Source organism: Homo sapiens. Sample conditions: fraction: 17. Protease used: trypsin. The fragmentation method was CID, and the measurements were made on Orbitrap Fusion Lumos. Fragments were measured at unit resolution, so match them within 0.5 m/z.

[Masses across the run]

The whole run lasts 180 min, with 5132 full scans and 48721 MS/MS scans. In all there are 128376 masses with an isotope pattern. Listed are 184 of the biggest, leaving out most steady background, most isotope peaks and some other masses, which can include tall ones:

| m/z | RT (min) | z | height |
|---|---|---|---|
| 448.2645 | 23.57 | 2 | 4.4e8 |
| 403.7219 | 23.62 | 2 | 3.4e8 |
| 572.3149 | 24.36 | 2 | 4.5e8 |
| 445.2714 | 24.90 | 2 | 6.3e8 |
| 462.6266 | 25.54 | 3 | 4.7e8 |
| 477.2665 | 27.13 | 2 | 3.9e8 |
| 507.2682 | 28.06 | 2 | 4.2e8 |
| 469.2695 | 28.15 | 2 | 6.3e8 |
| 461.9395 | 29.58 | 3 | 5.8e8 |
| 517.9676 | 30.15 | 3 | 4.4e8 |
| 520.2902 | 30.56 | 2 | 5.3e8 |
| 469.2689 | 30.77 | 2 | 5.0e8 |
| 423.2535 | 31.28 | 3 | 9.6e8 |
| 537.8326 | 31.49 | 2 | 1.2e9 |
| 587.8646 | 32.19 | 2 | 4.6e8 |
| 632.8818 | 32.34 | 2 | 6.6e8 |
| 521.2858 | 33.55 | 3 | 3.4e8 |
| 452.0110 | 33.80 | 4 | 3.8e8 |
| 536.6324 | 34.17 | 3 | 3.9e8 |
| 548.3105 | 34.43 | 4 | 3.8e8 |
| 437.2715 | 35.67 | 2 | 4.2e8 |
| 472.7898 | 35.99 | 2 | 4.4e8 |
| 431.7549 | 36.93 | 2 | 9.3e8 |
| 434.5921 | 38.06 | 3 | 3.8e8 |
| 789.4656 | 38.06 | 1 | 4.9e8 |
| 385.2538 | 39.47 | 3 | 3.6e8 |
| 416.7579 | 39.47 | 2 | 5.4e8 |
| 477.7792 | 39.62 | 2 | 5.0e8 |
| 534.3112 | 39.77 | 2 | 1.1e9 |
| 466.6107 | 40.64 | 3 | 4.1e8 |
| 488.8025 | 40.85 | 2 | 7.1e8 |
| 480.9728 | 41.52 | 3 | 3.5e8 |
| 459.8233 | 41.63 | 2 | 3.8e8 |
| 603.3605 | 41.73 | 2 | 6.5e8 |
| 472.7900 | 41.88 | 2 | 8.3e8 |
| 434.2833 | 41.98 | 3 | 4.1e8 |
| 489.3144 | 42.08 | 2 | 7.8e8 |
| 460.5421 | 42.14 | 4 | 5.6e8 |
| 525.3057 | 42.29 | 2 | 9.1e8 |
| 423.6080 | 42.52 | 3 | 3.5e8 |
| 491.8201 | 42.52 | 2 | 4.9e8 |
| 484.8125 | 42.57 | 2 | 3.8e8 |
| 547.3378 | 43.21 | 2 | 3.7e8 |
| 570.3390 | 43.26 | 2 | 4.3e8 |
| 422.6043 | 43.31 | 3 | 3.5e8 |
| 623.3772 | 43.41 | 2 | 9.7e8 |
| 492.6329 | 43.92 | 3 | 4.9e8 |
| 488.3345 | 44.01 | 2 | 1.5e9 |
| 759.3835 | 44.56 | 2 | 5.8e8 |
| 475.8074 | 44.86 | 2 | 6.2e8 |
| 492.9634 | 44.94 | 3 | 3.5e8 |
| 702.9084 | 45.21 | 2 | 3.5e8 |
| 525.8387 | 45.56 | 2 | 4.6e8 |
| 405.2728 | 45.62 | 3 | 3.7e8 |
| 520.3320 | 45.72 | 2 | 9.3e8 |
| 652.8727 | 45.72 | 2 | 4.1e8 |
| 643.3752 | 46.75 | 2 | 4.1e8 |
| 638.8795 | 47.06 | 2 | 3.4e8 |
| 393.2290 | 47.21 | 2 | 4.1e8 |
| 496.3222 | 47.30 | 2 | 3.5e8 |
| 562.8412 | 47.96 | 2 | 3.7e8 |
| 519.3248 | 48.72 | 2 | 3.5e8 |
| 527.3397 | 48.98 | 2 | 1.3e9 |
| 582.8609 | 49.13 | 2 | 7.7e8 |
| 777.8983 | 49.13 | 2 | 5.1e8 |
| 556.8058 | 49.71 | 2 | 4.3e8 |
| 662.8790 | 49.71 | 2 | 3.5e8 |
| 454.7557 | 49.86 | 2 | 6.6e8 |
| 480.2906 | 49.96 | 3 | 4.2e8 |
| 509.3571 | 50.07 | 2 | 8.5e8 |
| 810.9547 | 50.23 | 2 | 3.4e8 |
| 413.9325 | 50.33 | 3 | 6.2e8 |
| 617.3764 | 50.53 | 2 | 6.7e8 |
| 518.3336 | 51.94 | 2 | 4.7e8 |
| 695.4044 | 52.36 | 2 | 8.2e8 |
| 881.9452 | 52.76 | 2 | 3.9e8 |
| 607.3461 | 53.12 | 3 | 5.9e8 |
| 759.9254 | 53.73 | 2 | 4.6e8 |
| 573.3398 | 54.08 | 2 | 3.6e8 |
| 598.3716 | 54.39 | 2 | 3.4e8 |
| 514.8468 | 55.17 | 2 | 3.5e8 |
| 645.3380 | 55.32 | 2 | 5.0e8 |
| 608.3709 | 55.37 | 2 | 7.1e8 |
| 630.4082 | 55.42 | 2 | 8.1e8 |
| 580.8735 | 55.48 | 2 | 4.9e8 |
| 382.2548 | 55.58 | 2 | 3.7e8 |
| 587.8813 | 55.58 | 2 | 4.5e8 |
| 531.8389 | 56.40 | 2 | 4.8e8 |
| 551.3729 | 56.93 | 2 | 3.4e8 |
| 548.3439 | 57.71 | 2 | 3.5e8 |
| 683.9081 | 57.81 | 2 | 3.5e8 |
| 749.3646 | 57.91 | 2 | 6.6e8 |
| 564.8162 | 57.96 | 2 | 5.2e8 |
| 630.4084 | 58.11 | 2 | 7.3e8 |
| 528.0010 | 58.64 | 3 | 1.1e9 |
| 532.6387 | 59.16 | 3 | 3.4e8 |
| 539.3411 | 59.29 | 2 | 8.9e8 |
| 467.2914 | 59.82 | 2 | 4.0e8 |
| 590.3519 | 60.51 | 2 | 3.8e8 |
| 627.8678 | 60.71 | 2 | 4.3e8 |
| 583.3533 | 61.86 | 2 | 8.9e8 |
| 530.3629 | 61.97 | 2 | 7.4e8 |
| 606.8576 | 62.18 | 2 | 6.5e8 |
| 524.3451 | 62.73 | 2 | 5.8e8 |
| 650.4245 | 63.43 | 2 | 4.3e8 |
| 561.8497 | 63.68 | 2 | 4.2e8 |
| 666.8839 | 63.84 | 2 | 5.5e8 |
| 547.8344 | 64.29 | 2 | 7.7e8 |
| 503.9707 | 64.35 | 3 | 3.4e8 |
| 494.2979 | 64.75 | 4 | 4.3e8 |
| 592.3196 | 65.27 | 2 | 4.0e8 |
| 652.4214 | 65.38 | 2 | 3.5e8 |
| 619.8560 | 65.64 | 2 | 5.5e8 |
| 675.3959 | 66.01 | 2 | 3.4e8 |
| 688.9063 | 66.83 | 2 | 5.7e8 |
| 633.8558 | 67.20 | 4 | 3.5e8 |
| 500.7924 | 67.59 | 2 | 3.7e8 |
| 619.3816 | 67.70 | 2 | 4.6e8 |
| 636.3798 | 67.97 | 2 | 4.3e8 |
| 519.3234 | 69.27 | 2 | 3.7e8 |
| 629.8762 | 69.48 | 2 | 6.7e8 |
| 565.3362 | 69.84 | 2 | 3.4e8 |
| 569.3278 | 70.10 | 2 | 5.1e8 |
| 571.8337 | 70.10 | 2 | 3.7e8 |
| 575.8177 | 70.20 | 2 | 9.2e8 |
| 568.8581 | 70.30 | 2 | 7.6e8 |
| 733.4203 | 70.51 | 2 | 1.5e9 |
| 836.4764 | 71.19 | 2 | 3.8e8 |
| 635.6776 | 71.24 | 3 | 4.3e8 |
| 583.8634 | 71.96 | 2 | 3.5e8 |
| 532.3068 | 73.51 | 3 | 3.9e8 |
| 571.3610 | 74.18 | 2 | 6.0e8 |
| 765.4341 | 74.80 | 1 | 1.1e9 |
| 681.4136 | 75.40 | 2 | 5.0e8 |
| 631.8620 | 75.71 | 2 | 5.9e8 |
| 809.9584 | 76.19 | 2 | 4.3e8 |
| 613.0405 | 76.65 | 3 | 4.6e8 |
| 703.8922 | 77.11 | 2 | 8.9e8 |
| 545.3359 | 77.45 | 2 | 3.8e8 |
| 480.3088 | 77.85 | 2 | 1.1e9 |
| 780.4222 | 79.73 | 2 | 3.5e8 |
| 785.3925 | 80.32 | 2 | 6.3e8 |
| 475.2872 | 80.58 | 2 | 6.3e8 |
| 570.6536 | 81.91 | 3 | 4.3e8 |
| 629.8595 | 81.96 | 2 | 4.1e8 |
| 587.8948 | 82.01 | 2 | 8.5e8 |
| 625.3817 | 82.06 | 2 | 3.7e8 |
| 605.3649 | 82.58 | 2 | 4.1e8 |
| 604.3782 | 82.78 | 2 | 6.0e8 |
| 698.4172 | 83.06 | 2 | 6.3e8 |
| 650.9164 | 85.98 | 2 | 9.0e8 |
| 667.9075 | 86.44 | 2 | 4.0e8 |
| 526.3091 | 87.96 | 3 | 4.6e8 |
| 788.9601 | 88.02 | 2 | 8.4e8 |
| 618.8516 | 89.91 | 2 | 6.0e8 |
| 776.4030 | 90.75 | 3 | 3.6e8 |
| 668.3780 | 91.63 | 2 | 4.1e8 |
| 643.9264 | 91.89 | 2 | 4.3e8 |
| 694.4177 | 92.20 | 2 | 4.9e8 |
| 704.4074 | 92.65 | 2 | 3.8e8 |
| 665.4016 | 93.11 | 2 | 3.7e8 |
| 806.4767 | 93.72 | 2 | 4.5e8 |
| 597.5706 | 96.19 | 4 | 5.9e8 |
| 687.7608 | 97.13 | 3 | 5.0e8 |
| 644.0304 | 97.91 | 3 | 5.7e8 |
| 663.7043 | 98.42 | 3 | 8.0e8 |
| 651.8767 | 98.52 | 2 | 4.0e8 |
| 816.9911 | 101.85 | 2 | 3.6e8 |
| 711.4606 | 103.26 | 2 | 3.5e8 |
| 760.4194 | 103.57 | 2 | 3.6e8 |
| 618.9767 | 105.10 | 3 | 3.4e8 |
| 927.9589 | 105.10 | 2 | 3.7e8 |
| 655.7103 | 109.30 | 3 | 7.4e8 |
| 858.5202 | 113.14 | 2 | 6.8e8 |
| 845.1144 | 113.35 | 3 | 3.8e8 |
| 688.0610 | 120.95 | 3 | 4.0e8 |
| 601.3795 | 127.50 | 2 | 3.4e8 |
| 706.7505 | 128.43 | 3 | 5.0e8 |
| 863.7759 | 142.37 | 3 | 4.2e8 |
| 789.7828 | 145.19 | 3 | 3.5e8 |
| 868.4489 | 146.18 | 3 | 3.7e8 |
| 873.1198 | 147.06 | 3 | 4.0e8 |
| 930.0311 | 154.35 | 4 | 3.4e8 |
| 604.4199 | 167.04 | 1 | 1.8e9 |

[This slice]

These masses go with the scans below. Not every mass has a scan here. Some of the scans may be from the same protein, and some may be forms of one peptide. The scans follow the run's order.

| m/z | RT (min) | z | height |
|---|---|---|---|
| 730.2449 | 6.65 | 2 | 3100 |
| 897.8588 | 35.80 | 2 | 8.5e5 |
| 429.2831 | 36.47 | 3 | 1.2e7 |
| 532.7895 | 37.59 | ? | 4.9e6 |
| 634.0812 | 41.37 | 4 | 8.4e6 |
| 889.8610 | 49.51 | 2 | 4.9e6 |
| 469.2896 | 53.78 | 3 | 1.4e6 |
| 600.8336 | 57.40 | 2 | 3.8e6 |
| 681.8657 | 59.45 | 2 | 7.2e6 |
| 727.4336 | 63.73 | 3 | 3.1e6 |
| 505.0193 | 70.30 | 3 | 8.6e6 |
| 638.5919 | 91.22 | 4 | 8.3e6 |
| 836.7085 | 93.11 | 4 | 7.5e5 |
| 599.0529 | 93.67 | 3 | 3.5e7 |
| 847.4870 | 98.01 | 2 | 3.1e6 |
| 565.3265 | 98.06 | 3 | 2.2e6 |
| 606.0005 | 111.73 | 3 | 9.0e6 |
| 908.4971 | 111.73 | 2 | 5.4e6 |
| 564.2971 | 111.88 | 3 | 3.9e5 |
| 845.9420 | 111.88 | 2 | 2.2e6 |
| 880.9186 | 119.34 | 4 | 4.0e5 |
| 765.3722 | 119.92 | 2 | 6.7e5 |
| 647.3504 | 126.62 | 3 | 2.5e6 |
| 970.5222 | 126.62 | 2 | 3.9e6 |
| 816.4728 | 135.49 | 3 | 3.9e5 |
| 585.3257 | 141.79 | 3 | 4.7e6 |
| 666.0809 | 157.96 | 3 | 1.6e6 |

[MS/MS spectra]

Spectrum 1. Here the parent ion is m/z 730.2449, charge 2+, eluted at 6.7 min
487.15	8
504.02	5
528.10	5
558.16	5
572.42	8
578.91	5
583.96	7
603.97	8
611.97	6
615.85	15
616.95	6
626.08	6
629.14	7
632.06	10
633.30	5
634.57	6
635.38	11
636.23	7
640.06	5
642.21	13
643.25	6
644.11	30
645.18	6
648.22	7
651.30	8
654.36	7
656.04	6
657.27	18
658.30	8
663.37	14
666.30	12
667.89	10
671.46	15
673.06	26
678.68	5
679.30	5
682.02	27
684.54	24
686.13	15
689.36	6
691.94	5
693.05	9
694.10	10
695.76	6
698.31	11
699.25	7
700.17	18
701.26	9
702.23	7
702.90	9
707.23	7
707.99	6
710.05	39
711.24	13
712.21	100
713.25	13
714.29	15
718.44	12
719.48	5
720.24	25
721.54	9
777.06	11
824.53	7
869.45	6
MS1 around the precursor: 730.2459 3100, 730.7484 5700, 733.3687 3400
Interpretation: unidentified

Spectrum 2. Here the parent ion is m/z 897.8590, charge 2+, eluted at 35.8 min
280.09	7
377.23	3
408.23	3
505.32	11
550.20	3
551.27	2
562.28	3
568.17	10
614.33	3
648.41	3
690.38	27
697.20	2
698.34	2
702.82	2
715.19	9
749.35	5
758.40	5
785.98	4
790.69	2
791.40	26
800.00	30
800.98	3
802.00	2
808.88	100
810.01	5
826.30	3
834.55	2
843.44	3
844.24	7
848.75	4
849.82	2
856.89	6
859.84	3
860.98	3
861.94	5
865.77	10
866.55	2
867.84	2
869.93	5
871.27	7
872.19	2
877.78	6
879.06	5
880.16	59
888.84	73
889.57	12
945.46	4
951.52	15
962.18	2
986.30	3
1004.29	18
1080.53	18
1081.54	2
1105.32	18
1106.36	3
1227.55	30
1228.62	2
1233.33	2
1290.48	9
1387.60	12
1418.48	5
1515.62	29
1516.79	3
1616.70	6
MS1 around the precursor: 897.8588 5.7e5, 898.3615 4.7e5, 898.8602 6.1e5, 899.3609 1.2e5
Interpretation: [TMT6plex]-FQGQTC[Carbamidomethyl]EM[Oxidation]C[Carbamidomethyl]QTC[Carbamidomethyl], probability 0.99
Fragment annotation:
m/z 280.09: y2
m/z 377.23: b1
m/z 408.23: y3
m/z 505.32: b2
m/z 550.20: y4-H2O
m/z 562.28: b3
m/z 568.17: y4
m/z 690.38: b4
m/z 697.20: y5-H2O
m/z 698.34: y5-NH3
m/z 715.19: y5
m/z 791.40: b5
m/z 826.30: y6-H2O
m/z 844.24: y6
m/z 888.84: precursor-H2O++
m/z 951.52: b6
m/z 986.30: y7-H2O
m/z 1004.29: y7
m/z 1080.53: b7
m/z 1081.54: b7 isotope
m/z 1105.32: y8
m/z 1106.36: y8 isotope
m/z 1227.55: b8
m/z 1228.62: b8 isotope
m/z 1290.48: y10
m/z 1387.60: b9
m/z 1418.48: y11
m/z 1515.62: b10
m/z 1516.79: b10 isotope
m/z 1616.70: b11

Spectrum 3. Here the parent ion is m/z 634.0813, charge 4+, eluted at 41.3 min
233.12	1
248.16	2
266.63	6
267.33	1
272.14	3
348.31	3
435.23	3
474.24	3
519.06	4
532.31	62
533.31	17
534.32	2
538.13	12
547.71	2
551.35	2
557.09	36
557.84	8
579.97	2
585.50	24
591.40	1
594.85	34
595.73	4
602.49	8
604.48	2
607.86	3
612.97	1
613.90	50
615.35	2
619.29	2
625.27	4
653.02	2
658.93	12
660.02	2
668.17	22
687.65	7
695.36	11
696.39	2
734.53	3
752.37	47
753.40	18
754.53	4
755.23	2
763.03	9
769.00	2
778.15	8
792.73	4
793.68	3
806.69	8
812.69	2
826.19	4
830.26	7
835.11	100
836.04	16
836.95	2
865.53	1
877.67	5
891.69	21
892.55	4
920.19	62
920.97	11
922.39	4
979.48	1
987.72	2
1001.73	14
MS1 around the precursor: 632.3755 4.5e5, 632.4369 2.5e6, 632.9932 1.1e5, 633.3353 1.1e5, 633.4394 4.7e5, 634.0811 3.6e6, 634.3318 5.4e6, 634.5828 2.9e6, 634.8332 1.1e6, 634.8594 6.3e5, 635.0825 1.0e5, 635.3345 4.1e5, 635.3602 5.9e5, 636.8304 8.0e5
Interpretation: no peptide assigned

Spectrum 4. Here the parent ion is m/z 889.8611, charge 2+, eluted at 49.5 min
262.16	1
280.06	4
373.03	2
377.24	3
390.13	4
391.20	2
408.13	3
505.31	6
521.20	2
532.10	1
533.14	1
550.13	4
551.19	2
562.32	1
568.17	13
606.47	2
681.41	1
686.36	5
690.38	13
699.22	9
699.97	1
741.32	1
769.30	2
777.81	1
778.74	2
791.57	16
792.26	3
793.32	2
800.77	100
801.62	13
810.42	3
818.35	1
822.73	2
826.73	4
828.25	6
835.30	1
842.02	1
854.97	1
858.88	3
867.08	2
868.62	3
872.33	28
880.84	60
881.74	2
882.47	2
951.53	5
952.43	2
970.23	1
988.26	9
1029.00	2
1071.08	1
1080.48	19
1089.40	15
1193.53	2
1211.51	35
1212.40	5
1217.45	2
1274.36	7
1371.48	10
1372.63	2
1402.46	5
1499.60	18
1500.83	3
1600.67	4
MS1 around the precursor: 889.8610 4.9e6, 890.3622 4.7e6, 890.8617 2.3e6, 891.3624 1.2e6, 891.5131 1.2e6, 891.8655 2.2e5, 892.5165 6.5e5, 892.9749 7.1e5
Compared with scan 2, the neutral mass is about 16.00 Da lighter. Recurring here: scan 2's b3, b4, b5, b6, b7, y2, y3 and y4. Shifted by that mass: scan 2's b8 to 1211.51, b9 to 1371.48, b10 to 1499.60, b11 to 1600.67, y5 to 699.22.
Interpretation: [TMT6plex]-FQGQTC[Carbamidomethyl]EMC[Carbamidomethyl]QTC[Carbamidomethyl], probability 0.99
Fragment annotation:
m/z 280.06: y2
m/z 377.24: b1
m/z 390.13: y3-H2O
m/z 408.13: y3
m/z 505.31: b2
m/z 550.13: y4-H2O
m/z 562.32: b3
m/z 568.17: y4
m/z 690.38: b4
m/z 699.22: y5
m/z 791.57: b5
m/z 828.25: y6
m/z 880.84: precursor-H2O++
m/z 951.53: b6
m/z 952.43: b6 isotope
m/z 988.26: y7
m/z 1080.48: b7
m/z 1089.40: y8
m/z 1193.53: b8-H2O
m/z 1211.51: b8
m/z 1212.40: b8 isotope
m/z 1274.36: y10
m/z 1371.48: b9
m/z 1372.63: b9 isotope
m/z 1402.46: y11
m/z 1499.60: b10
m/z 1600.67: b11

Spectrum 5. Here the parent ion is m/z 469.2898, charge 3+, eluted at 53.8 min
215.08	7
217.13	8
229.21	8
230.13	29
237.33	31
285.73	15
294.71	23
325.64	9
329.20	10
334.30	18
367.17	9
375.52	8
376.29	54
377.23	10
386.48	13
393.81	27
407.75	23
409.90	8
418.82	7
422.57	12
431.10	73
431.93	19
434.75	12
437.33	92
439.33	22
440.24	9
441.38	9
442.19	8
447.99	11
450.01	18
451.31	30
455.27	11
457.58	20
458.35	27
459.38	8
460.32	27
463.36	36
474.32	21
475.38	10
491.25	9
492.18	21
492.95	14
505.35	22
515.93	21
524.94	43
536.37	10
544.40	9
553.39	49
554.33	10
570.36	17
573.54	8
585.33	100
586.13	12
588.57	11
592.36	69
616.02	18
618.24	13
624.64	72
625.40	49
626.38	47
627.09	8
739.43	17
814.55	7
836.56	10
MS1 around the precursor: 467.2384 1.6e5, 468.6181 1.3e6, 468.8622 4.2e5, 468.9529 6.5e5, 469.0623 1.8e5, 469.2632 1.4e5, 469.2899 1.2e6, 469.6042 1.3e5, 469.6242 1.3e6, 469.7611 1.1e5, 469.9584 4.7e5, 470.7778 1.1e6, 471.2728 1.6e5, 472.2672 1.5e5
Interpretation: [TMT6plex]-RALPFSEK[TMT6plex], probability 0.99
Fragment annotation:
m/z 229.21: b2++
m/z 285.73: b3++
m/z 334.30: b4++
m/z 376.29: y1
m/z 377.23: y1 isotope
m/z 386.48: b1
m/z 407.75: b5++
m/z 409.90: y5-H2O++
m/z 418.82: y5++
m/z 439.33: b2-H2O
m/z 440.24: b2-H2O isotope
m/z 451.31: b6++
m/z 463.36: precursor-H2O+++
m/z 505.35: y2
m/z 515.93: b7++
m/z 553.39: b3-NH3
m/z 554.33: b3-NH3 isotope
m/z 570.36: b3
m/z 592.36: y3
m/z 739.43: y4
m/z 814.55: b5
m/z 836.56: y5

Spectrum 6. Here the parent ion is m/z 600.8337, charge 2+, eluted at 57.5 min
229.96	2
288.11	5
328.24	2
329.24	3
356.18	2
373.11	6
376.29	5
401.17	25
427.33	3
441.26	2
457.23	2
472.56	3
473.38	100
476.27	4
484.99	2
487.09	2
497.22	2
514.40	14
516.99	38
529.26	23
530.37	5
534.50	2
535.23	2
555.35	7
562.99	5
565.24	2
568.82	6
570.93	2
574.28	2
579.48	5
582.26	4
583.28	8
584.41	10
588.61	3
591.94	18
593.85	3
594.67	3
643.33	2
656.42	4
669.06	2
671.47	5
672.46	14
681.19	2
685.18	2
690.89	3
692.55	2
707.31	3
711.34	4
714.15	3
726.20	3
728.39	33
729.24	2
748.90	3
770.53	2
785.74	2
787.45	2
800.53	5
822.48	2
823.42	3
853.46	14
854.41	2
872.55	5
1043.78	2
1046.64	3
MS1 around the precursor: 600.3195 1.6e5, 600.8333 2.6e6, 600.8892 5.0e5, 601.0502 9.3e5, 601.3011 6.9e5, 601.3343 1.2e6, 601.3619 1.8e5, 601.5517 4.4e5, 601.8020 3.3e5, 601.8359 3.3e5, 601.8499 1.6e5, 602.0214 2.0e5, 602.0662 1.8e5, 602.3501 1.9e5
Interpretation: [Acetyl]-MNLQAQPK[TMT6plex], probability 0.99
Fragment annotation:
m/z 288.11: b2
m/z 376.29: y1
m/z 401.17: b3
m/z 473.38: y2
m/z 514.40: y7++
m/z 529.26: b4
m/z 530.37: b4 isotope
m/z 582.26: b5-H2O
m/z 583.28: b5-NH3
m/z 584.41: y3-NH3
m/z 591.94: precursor-H2O++
m/z 672.46: y4
m/z 711.34: b6-NH3
m/z 728.39: b6
m/z 729.24: b6 isotope
m/z 800.53: y5

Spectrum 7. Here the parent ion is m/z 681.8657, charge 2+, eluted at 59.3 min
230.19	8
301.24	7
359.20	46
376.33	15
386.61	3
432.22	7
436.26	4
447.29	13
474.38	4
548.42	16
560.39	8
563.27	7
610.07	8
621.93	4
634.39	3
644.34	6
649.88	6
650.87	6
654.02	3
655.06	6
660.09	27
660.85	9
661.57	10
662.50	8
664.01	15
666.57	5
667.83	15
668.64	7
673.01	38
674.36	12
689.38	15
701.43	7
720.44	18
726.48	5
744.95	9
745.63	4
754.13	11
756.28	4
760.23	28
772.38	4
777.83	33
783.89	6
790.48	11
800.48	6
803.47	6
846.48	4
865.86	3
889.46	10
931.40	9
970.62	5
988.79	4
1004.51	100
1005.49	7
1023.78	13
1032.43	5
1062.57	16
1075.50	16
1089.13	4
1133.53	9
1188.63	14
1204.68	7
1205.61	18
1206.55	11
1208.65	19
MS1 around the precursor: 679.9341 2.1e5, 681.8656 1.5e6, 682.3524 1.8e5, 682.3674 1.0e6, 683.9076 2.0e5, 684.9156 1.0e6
Interpretation: [TMT6plex]-AMQETVDALR, probability 0.99
Fragment annotation:
m/z 301.24: b1
m/z 359.20: y3
m/z 432.22: b2
m/z 474.38: y4
m/z 560.39: b3
m/z 673.01: precursor-H2O++
m/z 674.36: y6
m/z 689.38: b4
m/z 772.38: b5-H2O
m/z 790.48: b5
m/z 803.47: y7
m/z 889.46: b6
m/z 931.40: y8
m/z 1004.51: b7
m/z 1005.49: b7 isotope
m/z 1062.57: y9
m/z 1075.50: b8
m/z 1188.63: b9

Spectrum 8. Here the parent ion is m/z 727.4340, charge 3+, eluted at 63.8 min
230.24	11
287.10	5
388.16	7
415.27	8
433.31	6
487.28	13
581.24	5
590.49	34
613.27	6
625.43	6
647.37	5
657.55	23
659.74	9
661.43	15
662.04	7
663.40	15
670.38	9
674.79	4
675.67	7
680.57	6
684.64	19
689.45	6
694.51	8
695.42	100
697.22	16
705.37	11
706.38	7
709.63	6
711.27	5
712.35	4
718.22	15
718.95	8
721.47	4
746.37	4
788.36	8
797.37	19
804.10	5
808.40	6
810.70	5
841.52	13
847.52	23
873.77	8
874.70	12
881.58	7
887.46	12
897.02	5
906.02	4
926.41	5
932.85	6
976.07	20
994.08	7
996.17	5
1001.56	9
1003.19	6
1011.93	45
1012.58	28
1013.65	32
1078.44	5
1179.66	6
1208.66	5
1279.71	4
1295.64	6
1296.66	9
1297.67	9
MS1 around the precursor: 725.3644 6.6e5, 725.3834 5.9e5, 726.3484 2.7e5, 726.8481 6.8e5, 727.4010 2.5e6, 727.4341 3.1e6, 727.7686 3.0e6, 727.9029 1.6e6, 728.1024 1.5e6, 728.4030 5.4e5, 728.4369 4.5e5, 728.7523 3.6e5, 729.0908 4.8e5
Interpretation: [TMT6plex]-SAVTTVVNPK[TMT6plex]YEGK[TMT6plex], probability 0.99
Fragment annotation:
m/z 388.16: b2
m/z 415.27: y2-H2O
m/z 433.31: y2
m/z 487.28: b3
m/z 590.49: y6++
m/z 647.37: y7++
m/z 661.43: a5
m/z 689.45: b5
m/z 697.22: y8++
m/z 746.37: y9++
m/z 788.36: b6
m/z 797.37: y10++
m/z 847.52: y11++
m/z 874.70: b12++
m/z 887.46: b7
m/z 897.02: y12++
m/z 932.85: y13++
m/z 1001.56: b8
m/z 1179.66: y6

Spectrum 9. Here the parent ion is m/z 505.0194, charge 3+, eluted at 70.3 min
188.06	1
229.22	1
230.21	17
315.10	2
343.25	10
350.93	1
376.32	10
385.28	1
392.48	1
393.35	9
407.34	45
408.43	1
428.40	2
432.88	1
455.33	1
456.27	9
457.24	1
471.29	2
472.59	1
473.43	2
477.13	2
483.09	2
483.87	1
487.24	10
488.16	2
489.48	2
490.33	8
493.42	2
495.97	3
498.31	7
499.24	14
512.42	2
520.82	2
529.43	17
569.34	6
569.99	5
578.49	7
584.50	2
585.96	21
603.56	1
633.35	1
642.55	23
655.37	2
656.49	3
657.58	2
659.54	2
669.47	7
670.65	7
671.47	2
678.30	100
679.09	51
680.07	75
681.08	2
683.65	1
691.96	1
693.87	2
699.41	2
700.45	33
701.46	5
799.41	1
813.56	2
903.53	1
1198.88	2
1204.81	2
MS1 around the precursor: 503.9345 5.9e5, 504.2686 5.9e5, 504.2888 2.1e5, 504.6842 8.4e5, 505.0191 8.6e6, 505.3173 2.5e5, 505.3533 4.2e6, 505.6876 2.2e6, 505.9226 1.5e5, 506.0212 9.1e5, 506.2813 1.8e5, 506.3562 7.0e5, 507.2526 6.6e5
Interpretation: [TMT6plex]-LK[TMT6plex]PLLNK[TMT6plex], probability 0.65; else none of these, probability 0.35
Fragment annotation:
m/z 343.25: b1
m/z 376.32: y1
m/z 407.34: y5++
m/z 456.27: b4++
m/z 473.43: y2-NH3
m/z 490.33: y2
m/z 499.24: precursor-H2O+++
m/z 569.34: b6++
m/z 585.96: y6++
m/z 700.45: b2
m/z 701.46: b2 isotope
m/z 813.56: y5

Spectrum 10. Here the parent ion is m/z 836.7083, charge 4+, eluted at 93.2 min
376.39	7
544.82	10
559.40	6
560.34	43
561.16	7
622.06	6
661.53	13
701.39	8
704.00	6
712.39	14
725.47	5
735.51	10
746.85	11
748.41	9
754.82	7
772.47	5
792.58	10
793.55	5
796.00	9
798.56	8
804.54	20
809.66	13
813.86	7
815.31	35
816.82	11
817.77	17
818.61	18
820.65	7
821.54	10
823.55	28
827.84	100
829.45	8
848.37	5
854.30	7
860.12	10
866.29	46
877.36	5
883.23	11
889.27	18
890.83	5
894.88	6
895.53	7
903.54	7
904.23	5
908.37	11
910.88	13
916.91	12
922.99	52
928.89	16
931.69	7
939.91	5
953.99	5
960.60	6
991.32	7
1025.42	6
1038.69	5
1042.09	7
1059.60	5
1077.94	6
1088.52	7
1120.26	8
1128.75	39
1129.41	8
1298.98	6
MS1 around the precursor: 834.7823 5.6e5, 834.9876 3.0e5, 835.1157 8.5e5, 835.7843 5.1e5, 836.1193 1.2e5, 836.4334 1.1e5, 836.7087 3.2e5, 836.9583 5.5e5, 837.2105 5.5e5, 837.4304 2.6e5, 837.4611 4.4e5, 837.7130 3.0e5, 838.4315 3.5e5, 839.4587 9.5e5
Interpretation: [TMT6plex]-AFSTVPLTPVPRPSDSVSSTPAATSTPSK[TMT6plex], probability 0.90
Fragment annotation:
m/z 376.39: y1
m/z 544.82: y9++
m/z 560.34: y3
m/z 561.16: y3 isotope
m/z 661.53: y4
m/z 735.51: b5
m/z 748.41: y5
m/z 804.54: a6
m/z 889.27: b15-H2O++
m/z 991.32: b17++
m/z 1128.75: b20++
m/z 1298.98: b24++

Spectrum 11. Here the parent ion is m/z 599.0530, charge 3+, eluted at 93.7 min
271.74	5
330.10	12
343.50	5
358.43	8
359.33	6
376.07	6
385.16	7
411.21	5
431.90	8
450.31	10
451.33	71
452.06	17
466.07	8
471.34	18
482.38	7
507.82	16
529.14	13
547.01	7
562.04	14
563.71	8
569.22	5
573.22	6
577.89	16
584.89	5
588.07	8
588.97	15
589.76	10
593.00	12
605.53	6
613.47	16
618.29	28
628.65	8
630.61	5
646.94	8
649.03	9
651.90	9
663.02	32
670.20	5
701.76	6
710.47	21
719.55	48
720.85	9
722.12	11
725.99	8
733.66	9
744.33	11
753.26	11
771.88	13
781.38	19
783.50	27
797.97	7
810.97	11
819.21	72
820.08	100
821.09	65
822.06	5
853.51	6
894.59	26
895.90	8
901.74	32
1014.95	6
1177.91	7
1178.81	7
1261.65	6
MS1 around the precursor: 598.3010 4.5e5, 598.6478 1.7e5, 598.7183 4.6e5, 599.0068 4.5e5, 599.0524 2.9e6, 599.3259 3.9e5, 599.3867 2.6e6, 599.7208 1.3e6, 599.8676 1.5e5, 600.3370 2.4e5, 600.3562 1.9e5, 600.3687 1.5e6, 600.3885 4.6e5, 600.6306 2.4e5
Interpretation: [TMT6plex]-QLFYLPAK[TMT6plex]K[TMT6plex], probability 0.99
Fragment annotation:
m/z 358.43: b1 or y1-H2O
m/z 451.33: y4++
m/z 471.34: b2
m/z 507.82: y5++
m/z 618.29: b3
m/z 663.02: y7++
m/z 710.47: b8++
m/z 719.55: y8++
m/z 733.66: y2
m/z 781.38: b4
m/z 894.59: b5
m/z 901.74: y4
m/z 1177.91: y6

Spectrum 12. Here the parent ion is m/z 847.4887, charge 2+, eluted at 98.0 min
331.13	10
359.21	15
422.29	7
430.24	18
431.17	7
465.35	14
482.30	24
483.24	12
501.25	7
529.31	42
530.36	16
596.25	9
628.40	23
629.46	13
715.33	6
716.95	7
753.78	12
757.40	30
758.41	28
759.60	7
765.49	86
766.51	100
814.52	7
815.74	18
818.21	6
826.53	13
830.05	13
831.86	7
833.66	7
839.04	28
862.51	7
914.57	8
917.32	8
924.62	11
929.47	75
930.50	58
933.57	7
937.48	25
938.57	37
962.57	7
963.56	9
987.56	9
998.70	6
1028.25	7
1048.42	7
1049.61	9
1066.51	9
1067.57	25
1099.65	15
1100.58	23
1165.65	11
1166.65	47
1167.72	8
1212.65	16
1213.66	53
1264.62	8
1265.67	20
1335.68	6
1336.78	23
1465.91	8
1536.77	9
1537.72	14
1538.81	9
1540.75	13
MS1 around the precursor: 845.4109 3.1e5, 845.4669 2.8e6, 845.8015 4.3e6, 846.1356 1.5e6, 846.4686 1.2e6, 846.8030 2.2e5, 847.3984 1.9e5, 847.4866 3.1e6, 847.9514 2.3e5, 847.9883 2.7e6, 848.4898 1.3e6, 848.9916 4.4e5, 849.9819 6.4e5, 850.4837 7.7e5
Interpretation: [TMT6plex]-EAVVEGDGILPPLR, probability 0.99
Fragment annotation:
m/z 331.13: a1
m/z 359.21: b1
m/z 430.24: b2
m/z 431.17: b2 isotope
m/z 465.35: y4-NH3
m/z 482.30: y4
m/z 501.25: a3
m/z 529.31: b3
m/z 530.36: b3 isotope
m/z 628.40: b4
m/z 757.40: b5
m/z 765.49: y7
m/z 814.52: b6
m/z 862.51: y8-H2O
m/z 929.47: b7
m/z 937.48: y9
m/z 1049.61: y10-NH3
m/z 1066.51: y10
m/z 1099.65: b9
m/z 1165.65: y11
m/z 1212.65: b10
m/z 1264.62: y12
m/z 1335.68: y13

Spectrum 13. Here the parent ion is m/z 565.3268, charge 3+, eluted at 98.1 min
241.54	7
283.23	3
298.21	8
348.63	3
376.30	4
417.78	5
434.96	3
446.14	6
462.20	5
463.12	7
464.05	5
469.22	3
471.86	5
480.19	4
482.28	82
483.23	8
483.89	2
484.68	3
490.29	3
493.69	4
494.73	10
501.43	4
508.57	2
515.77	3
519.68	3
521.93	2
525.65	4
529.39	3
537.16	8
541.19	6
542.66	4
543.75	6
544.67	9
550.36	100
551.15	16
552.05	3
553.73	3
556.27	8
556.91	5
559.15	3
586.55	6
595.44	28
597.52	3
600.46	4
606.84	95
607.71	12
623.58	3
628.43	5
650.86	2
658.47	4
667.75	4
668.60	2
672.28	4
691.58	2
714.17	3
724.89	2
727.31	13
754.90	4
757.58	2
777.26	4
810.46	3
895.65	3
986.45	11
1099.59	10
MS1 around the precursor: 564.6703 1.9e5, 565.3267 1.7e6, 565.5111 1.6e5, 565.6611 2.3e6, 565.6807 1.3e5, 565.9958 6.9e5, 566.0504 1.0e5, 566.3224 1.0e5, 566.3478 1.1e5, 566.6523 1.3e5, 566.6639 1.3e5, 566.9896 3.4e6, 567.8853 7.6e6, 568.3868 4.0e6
The same neutral mass as scan 12, at another charge and at about the same time. Shared peaks include that scan's b3, b4, b9 and y4.
Interpretation: [TMT6plex]-EAVVEGDGILPPLR, probability 0.99
Fragment annotation:
m/z 469.22: y9++
m/z 482.28: y4
m/z 483.23: y4 isotope
m/z 529.39: b3
m/z 550.36: b9++
m/z 595.44: y5
m/z 606.84: b10++
m/z 628.43: b4
m/z 986.45: b8
m/z 1099.59: b9

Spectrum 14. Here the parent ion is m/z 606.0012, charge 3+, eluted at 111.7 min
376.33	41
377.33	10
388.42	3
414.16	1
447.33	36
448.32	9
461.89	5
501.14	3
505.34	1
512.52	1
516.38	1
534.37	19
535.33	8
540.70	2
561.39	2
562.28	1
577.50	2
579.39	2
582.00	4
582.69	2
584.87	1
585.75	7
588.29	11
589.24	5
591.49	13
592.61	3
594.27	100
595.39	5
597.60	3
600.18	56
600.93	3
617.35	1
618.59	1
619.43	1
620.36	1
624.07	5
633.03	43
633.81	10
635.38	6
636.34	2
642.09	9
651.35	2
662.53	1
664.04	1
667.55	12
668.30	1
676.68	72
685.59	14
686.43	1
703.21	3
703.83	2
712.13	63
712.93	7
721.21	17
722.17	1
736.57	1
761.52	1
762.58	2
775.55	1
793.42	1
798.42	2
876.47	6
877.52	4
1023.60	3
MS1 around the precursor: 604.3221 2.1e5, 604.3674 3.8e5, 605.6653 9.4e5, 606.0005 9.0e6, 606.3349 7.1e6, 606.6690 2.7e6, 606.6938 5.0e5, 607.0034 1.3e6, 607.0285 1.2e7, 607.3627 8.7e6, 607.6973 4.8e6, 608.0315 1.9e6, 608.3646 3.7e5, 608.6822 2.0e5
Interpretation: [TMT6plex]-DVFGLDFGTTSAK[TMT6plex], probability 0.99
Fragment annotation:
m/z 376.33: y1
m/z 377.33: y1 isotope
m/z 447.33: y2
m/z 448.32: y2 isotope
m/z 461.89: y7-H2O++
m/z 534.37: y3
m/z 535.33: y3 isotope
m/z 540.70: b8++
m/z 591.49: b9++ or b3
m/z 600.18: precursor-H2O+++
m/z 633.03: b10-H2O++
m/z 635.38: y4
m/z 636.34: y4 isotope
m/z 642.09: b10++
m/z 676.68: b11-H2O++
m/z 685.59: b11++
m/z 712.13: b12-H2O++
m/z 721.21: b12++
m/z 876.47: b6
m/z 877.52: b6 isotope
m/z 1023.60: b7

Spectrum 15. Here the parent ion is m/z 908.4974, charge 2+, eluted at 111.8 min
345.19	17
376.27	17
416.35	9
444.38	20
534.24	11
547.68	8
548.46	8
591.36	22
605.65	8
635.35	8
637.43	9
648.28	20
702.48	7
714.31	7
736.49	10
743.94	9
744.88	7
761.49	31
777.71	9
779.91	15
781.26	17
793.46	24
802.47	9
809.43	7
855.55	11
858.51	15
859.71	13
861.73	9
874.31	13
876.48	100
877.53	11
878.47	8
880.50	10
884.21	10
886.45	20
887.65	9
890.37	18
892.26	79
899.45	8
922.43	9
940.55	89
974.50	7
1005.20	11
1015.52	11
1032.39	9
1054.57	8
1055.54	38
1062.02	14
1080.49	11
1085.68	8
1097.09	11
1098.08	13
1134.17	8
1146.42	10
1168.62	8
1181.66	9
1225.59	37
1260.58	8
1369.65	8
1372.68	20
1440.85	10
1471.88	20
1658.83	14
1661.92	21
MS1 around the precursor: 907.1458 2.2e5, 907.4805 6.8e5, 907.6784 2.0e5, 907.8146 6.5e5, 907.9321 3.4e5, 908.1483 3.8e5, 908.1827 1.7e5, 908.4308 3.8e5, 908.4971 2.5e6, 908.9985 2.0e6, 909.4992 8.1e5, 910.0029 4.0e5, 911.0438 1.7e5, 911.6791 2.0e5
The same neutral mass as scan 14, at another charge and at about the same time. Recurring here: scan 14's b6, y1, y3 and y4.
Interpretation: [TMT6plex]-DVFGLDFGTTSAK[TMT6plex], probability 0.99
Fragment annotation:
m/z 345.19: b1
m/z 376.27: y1
m/z 416.35: a2
m/z 444.38: b2
m/z 534.24: y3
m/z 591.36: b3
m/z 635.35: y4
m/z 648.28: b4
m/z 736.49: y5
m/z 761.49: b5
m/z 793.46: y6
m/z 858.51: b6-H2O
m/z 876.48: b6
m/z 877.53: b6 isotope
m/z 899.45: precursor-H2O++
m/z 922.43: y7-H2O
m/z 940.55: y7
m/z 1055.54: y8
m/z 1080.49: b8
m/z 1168.62: y9
m/z 1181.66: b9
m/z 1225.59: y10
m/z 1369.65: b11
m/z 1372.68: y11
m/z 1440.85: b12
m/z 1471.88: y12

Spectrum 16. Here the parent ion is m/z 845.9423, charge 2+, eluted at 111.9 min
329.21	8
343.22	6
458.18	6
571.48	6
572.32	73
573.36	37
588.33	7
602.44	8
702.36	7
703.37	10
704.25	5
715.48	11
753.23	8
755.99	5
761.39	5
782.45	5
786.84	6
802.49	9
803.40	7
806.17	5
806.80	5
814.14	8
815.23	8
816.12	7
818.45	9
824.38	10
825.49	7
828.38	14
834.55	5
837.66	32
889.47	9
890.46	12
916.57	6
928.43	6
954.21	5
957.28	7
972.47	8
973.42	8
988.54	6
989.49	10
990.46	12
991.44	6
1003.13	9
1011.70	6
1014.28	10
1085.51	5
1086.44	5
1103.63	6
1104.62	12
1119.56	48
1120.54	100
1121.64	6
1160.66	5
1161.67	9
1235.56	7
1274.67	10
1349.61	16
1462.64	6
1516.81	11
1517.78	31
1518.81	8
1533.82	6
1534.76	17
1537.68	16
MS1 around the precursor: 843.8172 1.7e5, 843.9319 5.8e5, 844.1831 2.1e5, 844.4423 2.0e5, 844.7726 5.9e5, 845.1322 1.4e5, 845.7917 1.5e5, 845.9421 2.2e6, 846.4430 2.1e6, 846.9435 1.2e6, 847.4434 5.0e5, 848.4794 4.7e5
Interpretation: [TMT6plex]-LNDMWTIGLQDR, probability 0.99
Fragment annotation:
m/z 343.22: b1
m/z 572.32: b3
m/z 588.33: y5
m/z 703.37: b4
m/z 704.25: b4 isotope
m/z 802.49: y7
m/z 889.47: b5
m/z 972.47: b6-H2O
m/z 973.42: b6-NH3
m/z 988.54: y8
m/z 990.46: b6
m/z 991.44: b6 isotope
m/z 1085.51: b7-H2O
m/z 1103.63: b7
m/z 1119.56: y9
m/z 1160.66: b8
m/z 1516.81: b11

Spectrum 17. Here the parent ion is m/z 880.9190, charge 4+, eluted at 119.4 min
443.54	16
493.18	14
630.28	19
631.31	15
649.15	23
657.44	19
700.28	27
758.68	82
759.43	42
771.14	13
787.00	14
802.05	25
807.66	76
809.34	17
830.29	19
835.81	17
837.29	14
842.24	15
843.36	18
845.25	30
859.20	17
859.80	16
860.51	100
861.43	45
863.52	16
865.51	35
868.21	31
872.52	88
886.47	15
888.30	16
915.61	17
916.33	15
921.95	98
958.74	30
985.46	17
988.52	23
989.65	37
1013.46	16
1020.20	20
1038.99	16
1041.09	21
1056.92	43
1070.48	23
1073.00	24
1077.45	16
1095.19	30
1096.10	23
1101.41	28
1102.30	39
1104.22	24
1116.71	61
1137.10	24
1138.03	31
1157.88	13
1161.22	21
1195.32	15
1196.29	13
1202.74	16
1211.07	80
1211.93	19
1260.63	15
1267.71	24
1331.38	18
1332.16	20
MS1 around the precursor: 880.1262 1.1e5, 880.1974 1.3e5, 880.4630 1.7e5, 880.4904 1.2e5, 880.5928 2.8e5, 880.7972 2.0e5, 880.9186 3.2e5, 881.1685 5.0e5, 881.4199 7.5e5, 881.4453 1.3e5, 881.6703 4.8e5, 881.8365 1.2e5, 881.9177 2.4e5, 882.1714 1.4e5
Interpretation: [TMT6plex]-IIDEEGVESINDMFHENAM[Oxidation]LQTENNNLR, probability 0.55; else [TMT6plex]-IIDEEGVESINDM[Oxidation]FHENAMLQTENNNLR, probability 0.35
Localization is not certain.
Fragment annotation under the best match:
m/z 630.28: y5
m/z 700.28: b4
m/z 759.43: y6
m/z 843.36: y7-NH3
m/z 860.51: y7
m/z 861.43: y7 isotope
m/z 886.47: b6
m/z 985.46: b7
m/z 988.52: y8
m/z 989.65: y16++
m/z 1101.41: y9 or b17++
m/z 1104.22: y18++
m/z 1137.10: b18++
m/z 1331.38: b21++

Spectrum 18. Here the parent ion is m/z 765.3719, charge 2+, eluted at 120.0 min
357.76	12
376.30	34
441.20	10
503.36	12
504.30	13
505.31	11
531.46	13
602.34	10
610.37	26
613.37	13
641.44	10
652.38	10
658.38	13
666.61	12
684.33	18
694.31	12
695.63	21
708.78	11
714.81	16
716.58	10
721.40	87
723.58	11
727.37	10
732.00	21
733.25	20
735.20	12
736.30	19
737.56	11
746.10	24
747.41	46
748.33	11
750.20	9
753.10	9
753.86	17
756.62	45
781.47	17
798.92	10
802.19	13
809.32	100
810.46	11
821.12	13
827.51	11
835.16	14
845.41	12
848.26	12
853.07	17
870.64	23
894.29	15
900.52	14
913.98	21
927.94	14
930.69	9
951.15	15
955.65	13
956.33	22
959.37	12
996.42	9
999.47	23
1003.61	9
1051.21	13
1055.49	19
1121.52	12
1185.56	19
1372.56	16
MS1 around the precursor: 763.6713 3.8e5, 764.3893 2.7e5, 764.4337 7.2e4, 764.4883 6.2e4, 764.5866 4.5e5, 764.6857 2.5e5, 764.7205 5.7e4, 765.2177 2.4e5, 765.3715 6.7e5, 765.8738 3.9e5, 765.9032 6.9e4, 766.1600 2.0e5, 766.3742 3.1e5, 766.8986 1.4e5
Interpretation: [TMT6plex]-DWYDFVWNR, probability 0.99
Fragment annotation:
m/z 503.36: a2
m/z 694.31: b3
m/z 721.40: y5
m/z 756.62: precursor-H2O++
m/z 809.32: b4
m/z 810.46: b4 isotope
m/z 999.47: y7
m/z 1055.49: b6
m/z 1185.56: y8

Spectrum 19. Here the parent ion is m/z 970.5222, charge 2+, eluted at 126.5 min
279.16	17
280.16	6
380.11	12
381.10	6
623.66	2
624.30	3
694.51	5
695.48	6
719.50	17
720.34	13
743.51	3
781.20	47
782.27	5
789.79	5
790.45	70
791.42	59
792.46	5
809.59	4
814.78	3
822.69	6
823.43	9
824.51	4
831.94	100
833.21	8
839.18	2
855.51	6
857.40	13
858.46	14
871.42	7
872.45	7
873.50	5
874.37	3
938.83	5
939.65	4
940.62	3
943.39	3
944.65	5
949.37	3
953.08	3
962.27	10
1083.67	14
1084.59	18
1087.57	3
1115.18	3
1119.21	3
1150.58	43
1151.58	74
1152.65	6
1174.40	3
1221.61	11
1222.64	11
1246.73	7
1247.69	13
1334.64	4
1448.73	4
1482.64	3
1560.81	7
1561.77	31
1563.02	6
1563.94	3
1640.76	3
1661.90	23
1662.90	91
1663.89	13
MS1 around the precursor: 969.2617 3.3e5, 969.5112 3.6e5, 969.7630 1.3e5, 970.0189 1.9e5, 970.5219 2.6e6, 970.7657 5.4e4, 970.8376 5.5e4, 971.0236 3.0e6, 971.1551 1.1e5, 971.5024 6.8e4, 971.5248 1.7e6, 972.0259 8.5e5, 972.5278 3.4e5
Interpretation: [TMT6plex]-AGTFIAPPVYSNITPY, probability 0.90
Fragment annotation:
m/z 279.16: y2
m/z 380.11: y3
m/z 694.51: y6
m/z 719.50: b5
m/z 790.45: b6
m/z 857.40: y7
m/z 962.27: precursor-NH3++
m/z 1083.67: b9
m/z 1150.58: y10
m/z 1221.61: y11
m/z 1246.73: b10
m/z 1334.64: y12
m/z 1560.81: b13
m/z 1661.90: b14

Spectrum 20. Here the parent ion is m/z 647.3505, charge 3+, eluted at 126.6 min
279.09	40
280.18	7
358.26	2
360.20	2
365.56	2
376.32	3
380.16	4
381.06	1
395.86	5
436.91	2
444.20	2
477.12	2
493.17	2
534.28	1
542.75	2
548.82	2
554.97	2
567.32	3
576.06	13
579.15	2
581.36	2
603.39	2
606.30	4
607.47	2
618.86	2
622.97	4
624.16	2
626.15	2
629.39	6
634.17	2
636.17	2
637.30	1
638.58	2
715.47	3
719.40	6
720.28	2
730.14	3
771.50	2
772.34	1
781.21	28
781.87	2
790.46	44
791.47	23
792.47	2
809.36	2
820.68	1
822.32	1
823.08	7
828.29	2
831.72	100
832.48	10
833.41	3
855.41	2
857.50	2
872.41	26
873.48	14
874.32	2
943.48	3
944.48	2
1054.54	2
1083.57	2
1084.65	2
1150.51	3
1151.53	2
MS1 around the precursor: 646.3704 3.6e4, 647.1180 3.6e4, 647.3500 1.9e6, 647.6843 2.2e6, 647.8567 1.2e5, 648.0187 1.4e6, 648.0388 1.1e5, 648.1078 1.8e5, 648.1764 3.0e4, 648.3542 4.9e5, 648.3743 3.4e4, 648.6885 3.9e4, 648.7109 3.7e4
Same neutral mass as scan 19, at another charge and at about the same time. The peaks in common include scan 19's b5, b6, b9, y2, y3 and y10.
Interpretation: [TMT6plex]-AGTFIAPPVYSNITPY, probability 0.99
Fragment annotation:
m/z 279.09: y2
m/z 380.16: y3
m/z 381.06: y3 isotope
m/z 493.17: y4
m/z 606.30: b4
m/z 607.47: b4 isotope
m/z 715.47: b12-H2O++
m/z 719.40: b5
m/z 720.28: b5 isotope
m/z 781.21: b13++
m/z 790.46: b6
m/z 791.47: b6 isotope
m/z 831.72: b14++
m/z 1083.57: b9
m/z 1150.51: y10
m/z 1151.53: y10 isotope

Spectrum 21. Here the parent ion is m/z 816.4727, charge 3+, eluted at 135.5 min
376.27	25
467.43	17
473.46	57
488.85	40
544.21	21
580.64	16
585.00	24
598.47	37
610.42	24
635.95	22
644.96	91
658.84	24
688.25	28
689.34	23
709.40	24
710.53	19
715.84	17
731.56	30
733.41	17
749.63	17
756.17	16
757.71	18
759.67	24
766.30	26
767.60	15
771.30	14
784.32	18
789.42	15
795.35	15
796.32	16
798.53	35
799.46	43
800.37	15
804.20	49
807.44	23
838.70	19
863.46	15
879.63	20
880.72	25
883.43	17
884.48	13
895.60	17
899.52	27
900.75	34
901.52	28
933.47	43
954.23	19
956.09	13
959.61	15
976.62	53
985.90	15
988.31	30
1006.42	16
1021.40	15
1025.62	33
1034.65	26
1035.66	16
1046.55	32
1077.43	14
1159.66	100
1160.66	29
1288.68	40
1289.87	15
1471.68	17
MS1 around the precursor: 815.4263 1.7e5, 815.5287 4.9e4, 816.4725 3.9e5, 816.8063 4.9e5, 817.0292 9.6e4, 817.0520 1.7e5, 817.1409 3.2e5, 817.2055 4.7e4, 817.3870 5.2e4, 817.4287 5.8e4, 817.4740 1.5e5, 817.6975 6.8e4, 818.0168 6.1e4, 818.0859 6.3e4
Interpretation: [TMT6plex]-WLC[Carbamidomethyl]PFILPSQPGLVHPK[TMT6plex], probability 0.99
Fragment annotation:
m/z 376.27: y1
m/z 473.46: y2
m/z 488.85: y7++
m/z 610.42: y3
m/z 644.96: y10++
m/z 709.40: y4
m/z 879.63: y6
m/z 933.47: b5
m/z 959.61: y7-NH3
m/z 976.62: y7
m/z 988.31: b15++
m/z 1046.55: b6
m/z 1159.66: b7
m/z 1160.66: b7 isotope
m/z 1288.68: y10
m/z 1289.87: y10 isotope
m/z 1471.68: b10

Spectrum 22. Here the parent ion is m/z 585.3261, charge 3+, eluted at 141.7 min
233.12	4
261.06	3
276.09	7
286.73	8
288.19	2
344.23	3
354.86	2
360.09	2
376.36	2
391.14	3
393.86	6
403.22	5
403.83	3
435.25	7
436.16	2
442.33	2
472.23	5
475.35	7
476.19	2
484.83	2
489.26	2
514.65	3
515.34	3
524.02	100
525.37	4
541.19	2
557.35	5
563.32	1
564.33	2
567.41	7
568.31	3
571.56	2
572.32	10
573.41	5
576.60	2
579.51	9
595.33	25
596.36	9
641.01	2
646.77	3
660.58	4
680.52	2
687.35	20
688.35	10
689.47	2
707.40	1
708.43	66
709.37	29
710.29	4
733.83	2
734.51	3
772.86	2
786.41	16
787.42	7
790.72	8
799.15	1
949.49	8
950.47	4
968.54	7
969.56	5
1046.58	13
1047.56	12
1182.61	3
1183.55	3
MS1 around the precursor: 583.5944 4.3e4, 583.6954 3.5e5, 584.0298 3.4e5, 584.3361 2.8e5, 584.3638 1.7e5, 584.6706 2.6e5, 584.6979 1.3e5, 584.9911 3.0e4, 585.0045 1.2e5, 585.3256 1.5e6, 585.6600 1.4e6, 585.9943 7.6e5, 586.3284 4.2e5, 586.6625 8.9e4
Interpretation: [TMT6plex]-FFALPYVDHFLR, probability 0.99
Fragment annotation:
m/z 286.73: y4++
m/z 288.19: y2
m/z 393.86: y6++
m/z 435.25: y3
m/z 436.16: y3 isotope
m/z 475.35: y7++
m/z 484.83: b6++
m/z 524.02: y8++
m/z 525.37: b7-H2O++
m/z 567.41: a3
m/z 572.32: y4
m/z 573.41: y4 isotope
m/z 579.51: precursor-H2O+++
m/z 595.33: b3
m/z 596.36: b3 isotope
m/z 660.58: b9++
m/z 687.35: y5
m/z 688.35: y5 isotope
m/z 708.43: b4
m/z 709.37: b4 isotope
m/z 733.83: b10++
m/z 786.41: y6
m/z 790.72: b11++
m/z 949.49: y7
m/z 950.47: y7 isotope
m/z 968.54: b6
m/z 969.56: b6 isotope
m/z 1046.58: y8
m/z 1182.61: b8

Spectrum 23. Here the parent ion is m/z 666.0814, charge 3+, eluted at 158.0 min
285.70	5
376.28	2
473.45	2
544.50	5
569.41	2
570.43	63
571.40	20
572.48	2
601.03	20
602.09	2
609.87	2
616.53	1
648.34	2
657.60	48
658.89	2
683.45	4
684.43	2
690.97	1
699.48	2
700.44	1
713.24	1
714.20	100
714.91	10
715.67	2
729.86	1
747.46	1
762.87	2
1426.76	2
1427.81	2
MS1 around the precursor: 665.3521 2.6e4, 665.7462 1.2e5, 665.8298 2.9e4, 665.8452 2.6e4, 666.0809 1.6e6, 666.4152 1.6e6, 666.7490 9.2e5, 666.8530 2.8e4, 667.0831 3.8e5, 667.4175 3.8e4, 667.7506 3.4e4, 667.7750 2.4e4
Interpretation: [TMT6plex]-DLLGASGLMLLLPPK[TMT6plex], probability 0.90
Fragment annotation:
m/z 285.70: y3++
m/z 376.28: y1
m/z 473.45: y2
m/z 544.50: b9++
m/z 570.43: y3
m/z 601.03: b10++
m/z 657.60: b11++
m/z 683.45: y4
m/z 684.43: y4 isotope
m/z 699.48: b5
m/z 714.20: b12++
m/z 762.87: b13++

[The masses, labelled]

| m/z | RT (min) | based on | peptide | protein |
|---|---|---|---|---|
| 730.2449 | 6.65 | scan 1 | no label | - |
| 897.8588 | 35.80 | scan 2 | [TMT6plex]-FQGQTC[Carbamidomethyl]EM[Oxidation]C[Carbamidomethyl]QTC[Carbamidomethyl] | ITGB1 |
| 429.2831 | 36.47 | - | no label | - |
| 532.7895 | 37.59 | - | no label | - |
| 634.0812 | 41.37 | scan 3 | no label | - |
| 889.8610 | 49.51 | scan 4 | [TMT6plex]-FQGQTC[Carbamidomethyl]EMC[Carbamidomethyl]QTC[Carbamidomethyl] | ITGB1 |
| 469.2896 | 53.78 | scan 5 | [TMT6plex]-RALPFSEK[TMT6plex] | MIDEAS |
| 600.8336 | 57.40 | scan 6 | [Acetyl]-MNLQAQPK[TMT6plex] | MIDEAS |
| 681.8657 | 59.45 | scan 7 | [TMT6plex]-AMQETVDALR | KIF21A |
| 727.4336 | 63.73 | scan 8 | [TMT6plex]-SAVTTVVNPK[TMT6plex]YEGK[TMT6plex] | ITGB1 |
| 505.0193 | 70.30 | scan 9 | [TMT6plex]-LK[TMT6plex]PLLNK[TMT6plex] (uncertain) | - |
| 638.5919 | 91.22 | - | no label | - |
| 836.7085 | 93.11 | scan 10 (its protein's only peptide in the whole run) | [TMT6plex]-AFSTVPLTPVPRPSDSVSSTPAATSTPSK[TMT6plex] | CIZ1 (rests on one peptide) |
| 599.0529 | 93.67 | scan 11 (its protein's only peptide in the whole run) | [TMT6plex]-QLFYLPAK[TMT6plex]K[TMT6plex] | MORF4L1 (rests on one peptide) |
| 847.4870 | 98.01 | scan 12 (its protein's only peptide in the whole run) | [TMT6plex]-EAVVEGDGILPPLR | ZGPAT (rests on one peptide) |
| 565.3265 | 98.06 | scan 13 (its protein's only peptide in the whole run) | [TMT6plex]-EAVVEGDGILPPLR | ZGPAT (rests on one peptide) |
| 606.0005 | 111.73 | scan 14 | [TMT6plex]-DVFGLDFGTTSAK[TMT6plex] | LZTR1 |
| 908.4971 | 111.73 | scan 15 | [TMT6plex]-DVFGLDFGTTSAK[TMT6plex] | LZTR1 |
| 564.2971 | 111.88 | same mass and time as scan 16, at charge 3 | [TMT6plex]-LNDMWTIGLQDR | LZTR1 |
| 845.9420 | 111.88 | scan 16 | [TMT6plex]-LNDMWTIGLQDR | LZTR1 |
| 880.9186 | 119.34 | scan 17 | [TMT6plex]-IIDEEGVESINDMFHENAM[Oxidation]LQTENNNLR (site uncertain) | KIF21A |
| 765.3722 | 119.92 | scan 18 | [TMT6plex]-DWYDFVWNR | MCM3AP |
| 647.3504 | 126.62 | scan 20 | [TMT6plex]-AGTFIAPPVYSNITPY | MIDEAS |
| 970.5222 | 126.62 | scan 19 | [TMT6plex]-AGTFIAPPVYSNITPY | MIDEAS |
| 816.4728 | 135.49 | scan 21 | [TMT6plex]-WLC[Carbamidomethyl]PFILPSQPGLVHPK[TMT6plex] | DHCR24 |
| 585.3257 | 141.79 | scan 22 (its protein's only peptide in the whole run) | [TMT6plex]-FFALPYVDHFLR | MRPL47 (rests on one peptide) |
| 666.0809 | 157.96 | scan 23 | [TMT6plex]-DLLGASGLMLLLPPK[TMT6plex] | MCM3AP |

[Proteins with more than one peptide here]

- Scans 2, 4 and 8: 2 peptides of Integrin beta-1 (ITGB1, P05556). These scans cover residues 625-636 and 785-798 of its 798 residues.
- Scans 5, 6, 19 and 20: 3 peptides of Mitotic deacetylase-associated SANT domain protein (MIDEAS, Q6PJG2). These scans cover residues 1-8, 615-630 and 1014-1021 of its 1045 residues.
- Scans 7 and 17: 2 peptides of Kinesin-like protein KIF21A (KIF21A, Q7Z4S6). These scans cover residues 409-436 and 441-450 of its 1674 residues.
- Scans 14, 15 and 16: 2 peptides of Leucine-zipper-like transcriptional regulator 1 (LZTR1, Q8N653). These scans cover residues 199-210 and 363-375 of its 840 residues.
- Scans 18 and 23: 2 peptides of Germinal-center associated nuclear protein (MCM3AP, O60318). These scans cover residues 718-726 and 1449-1463 of its 1980 residues.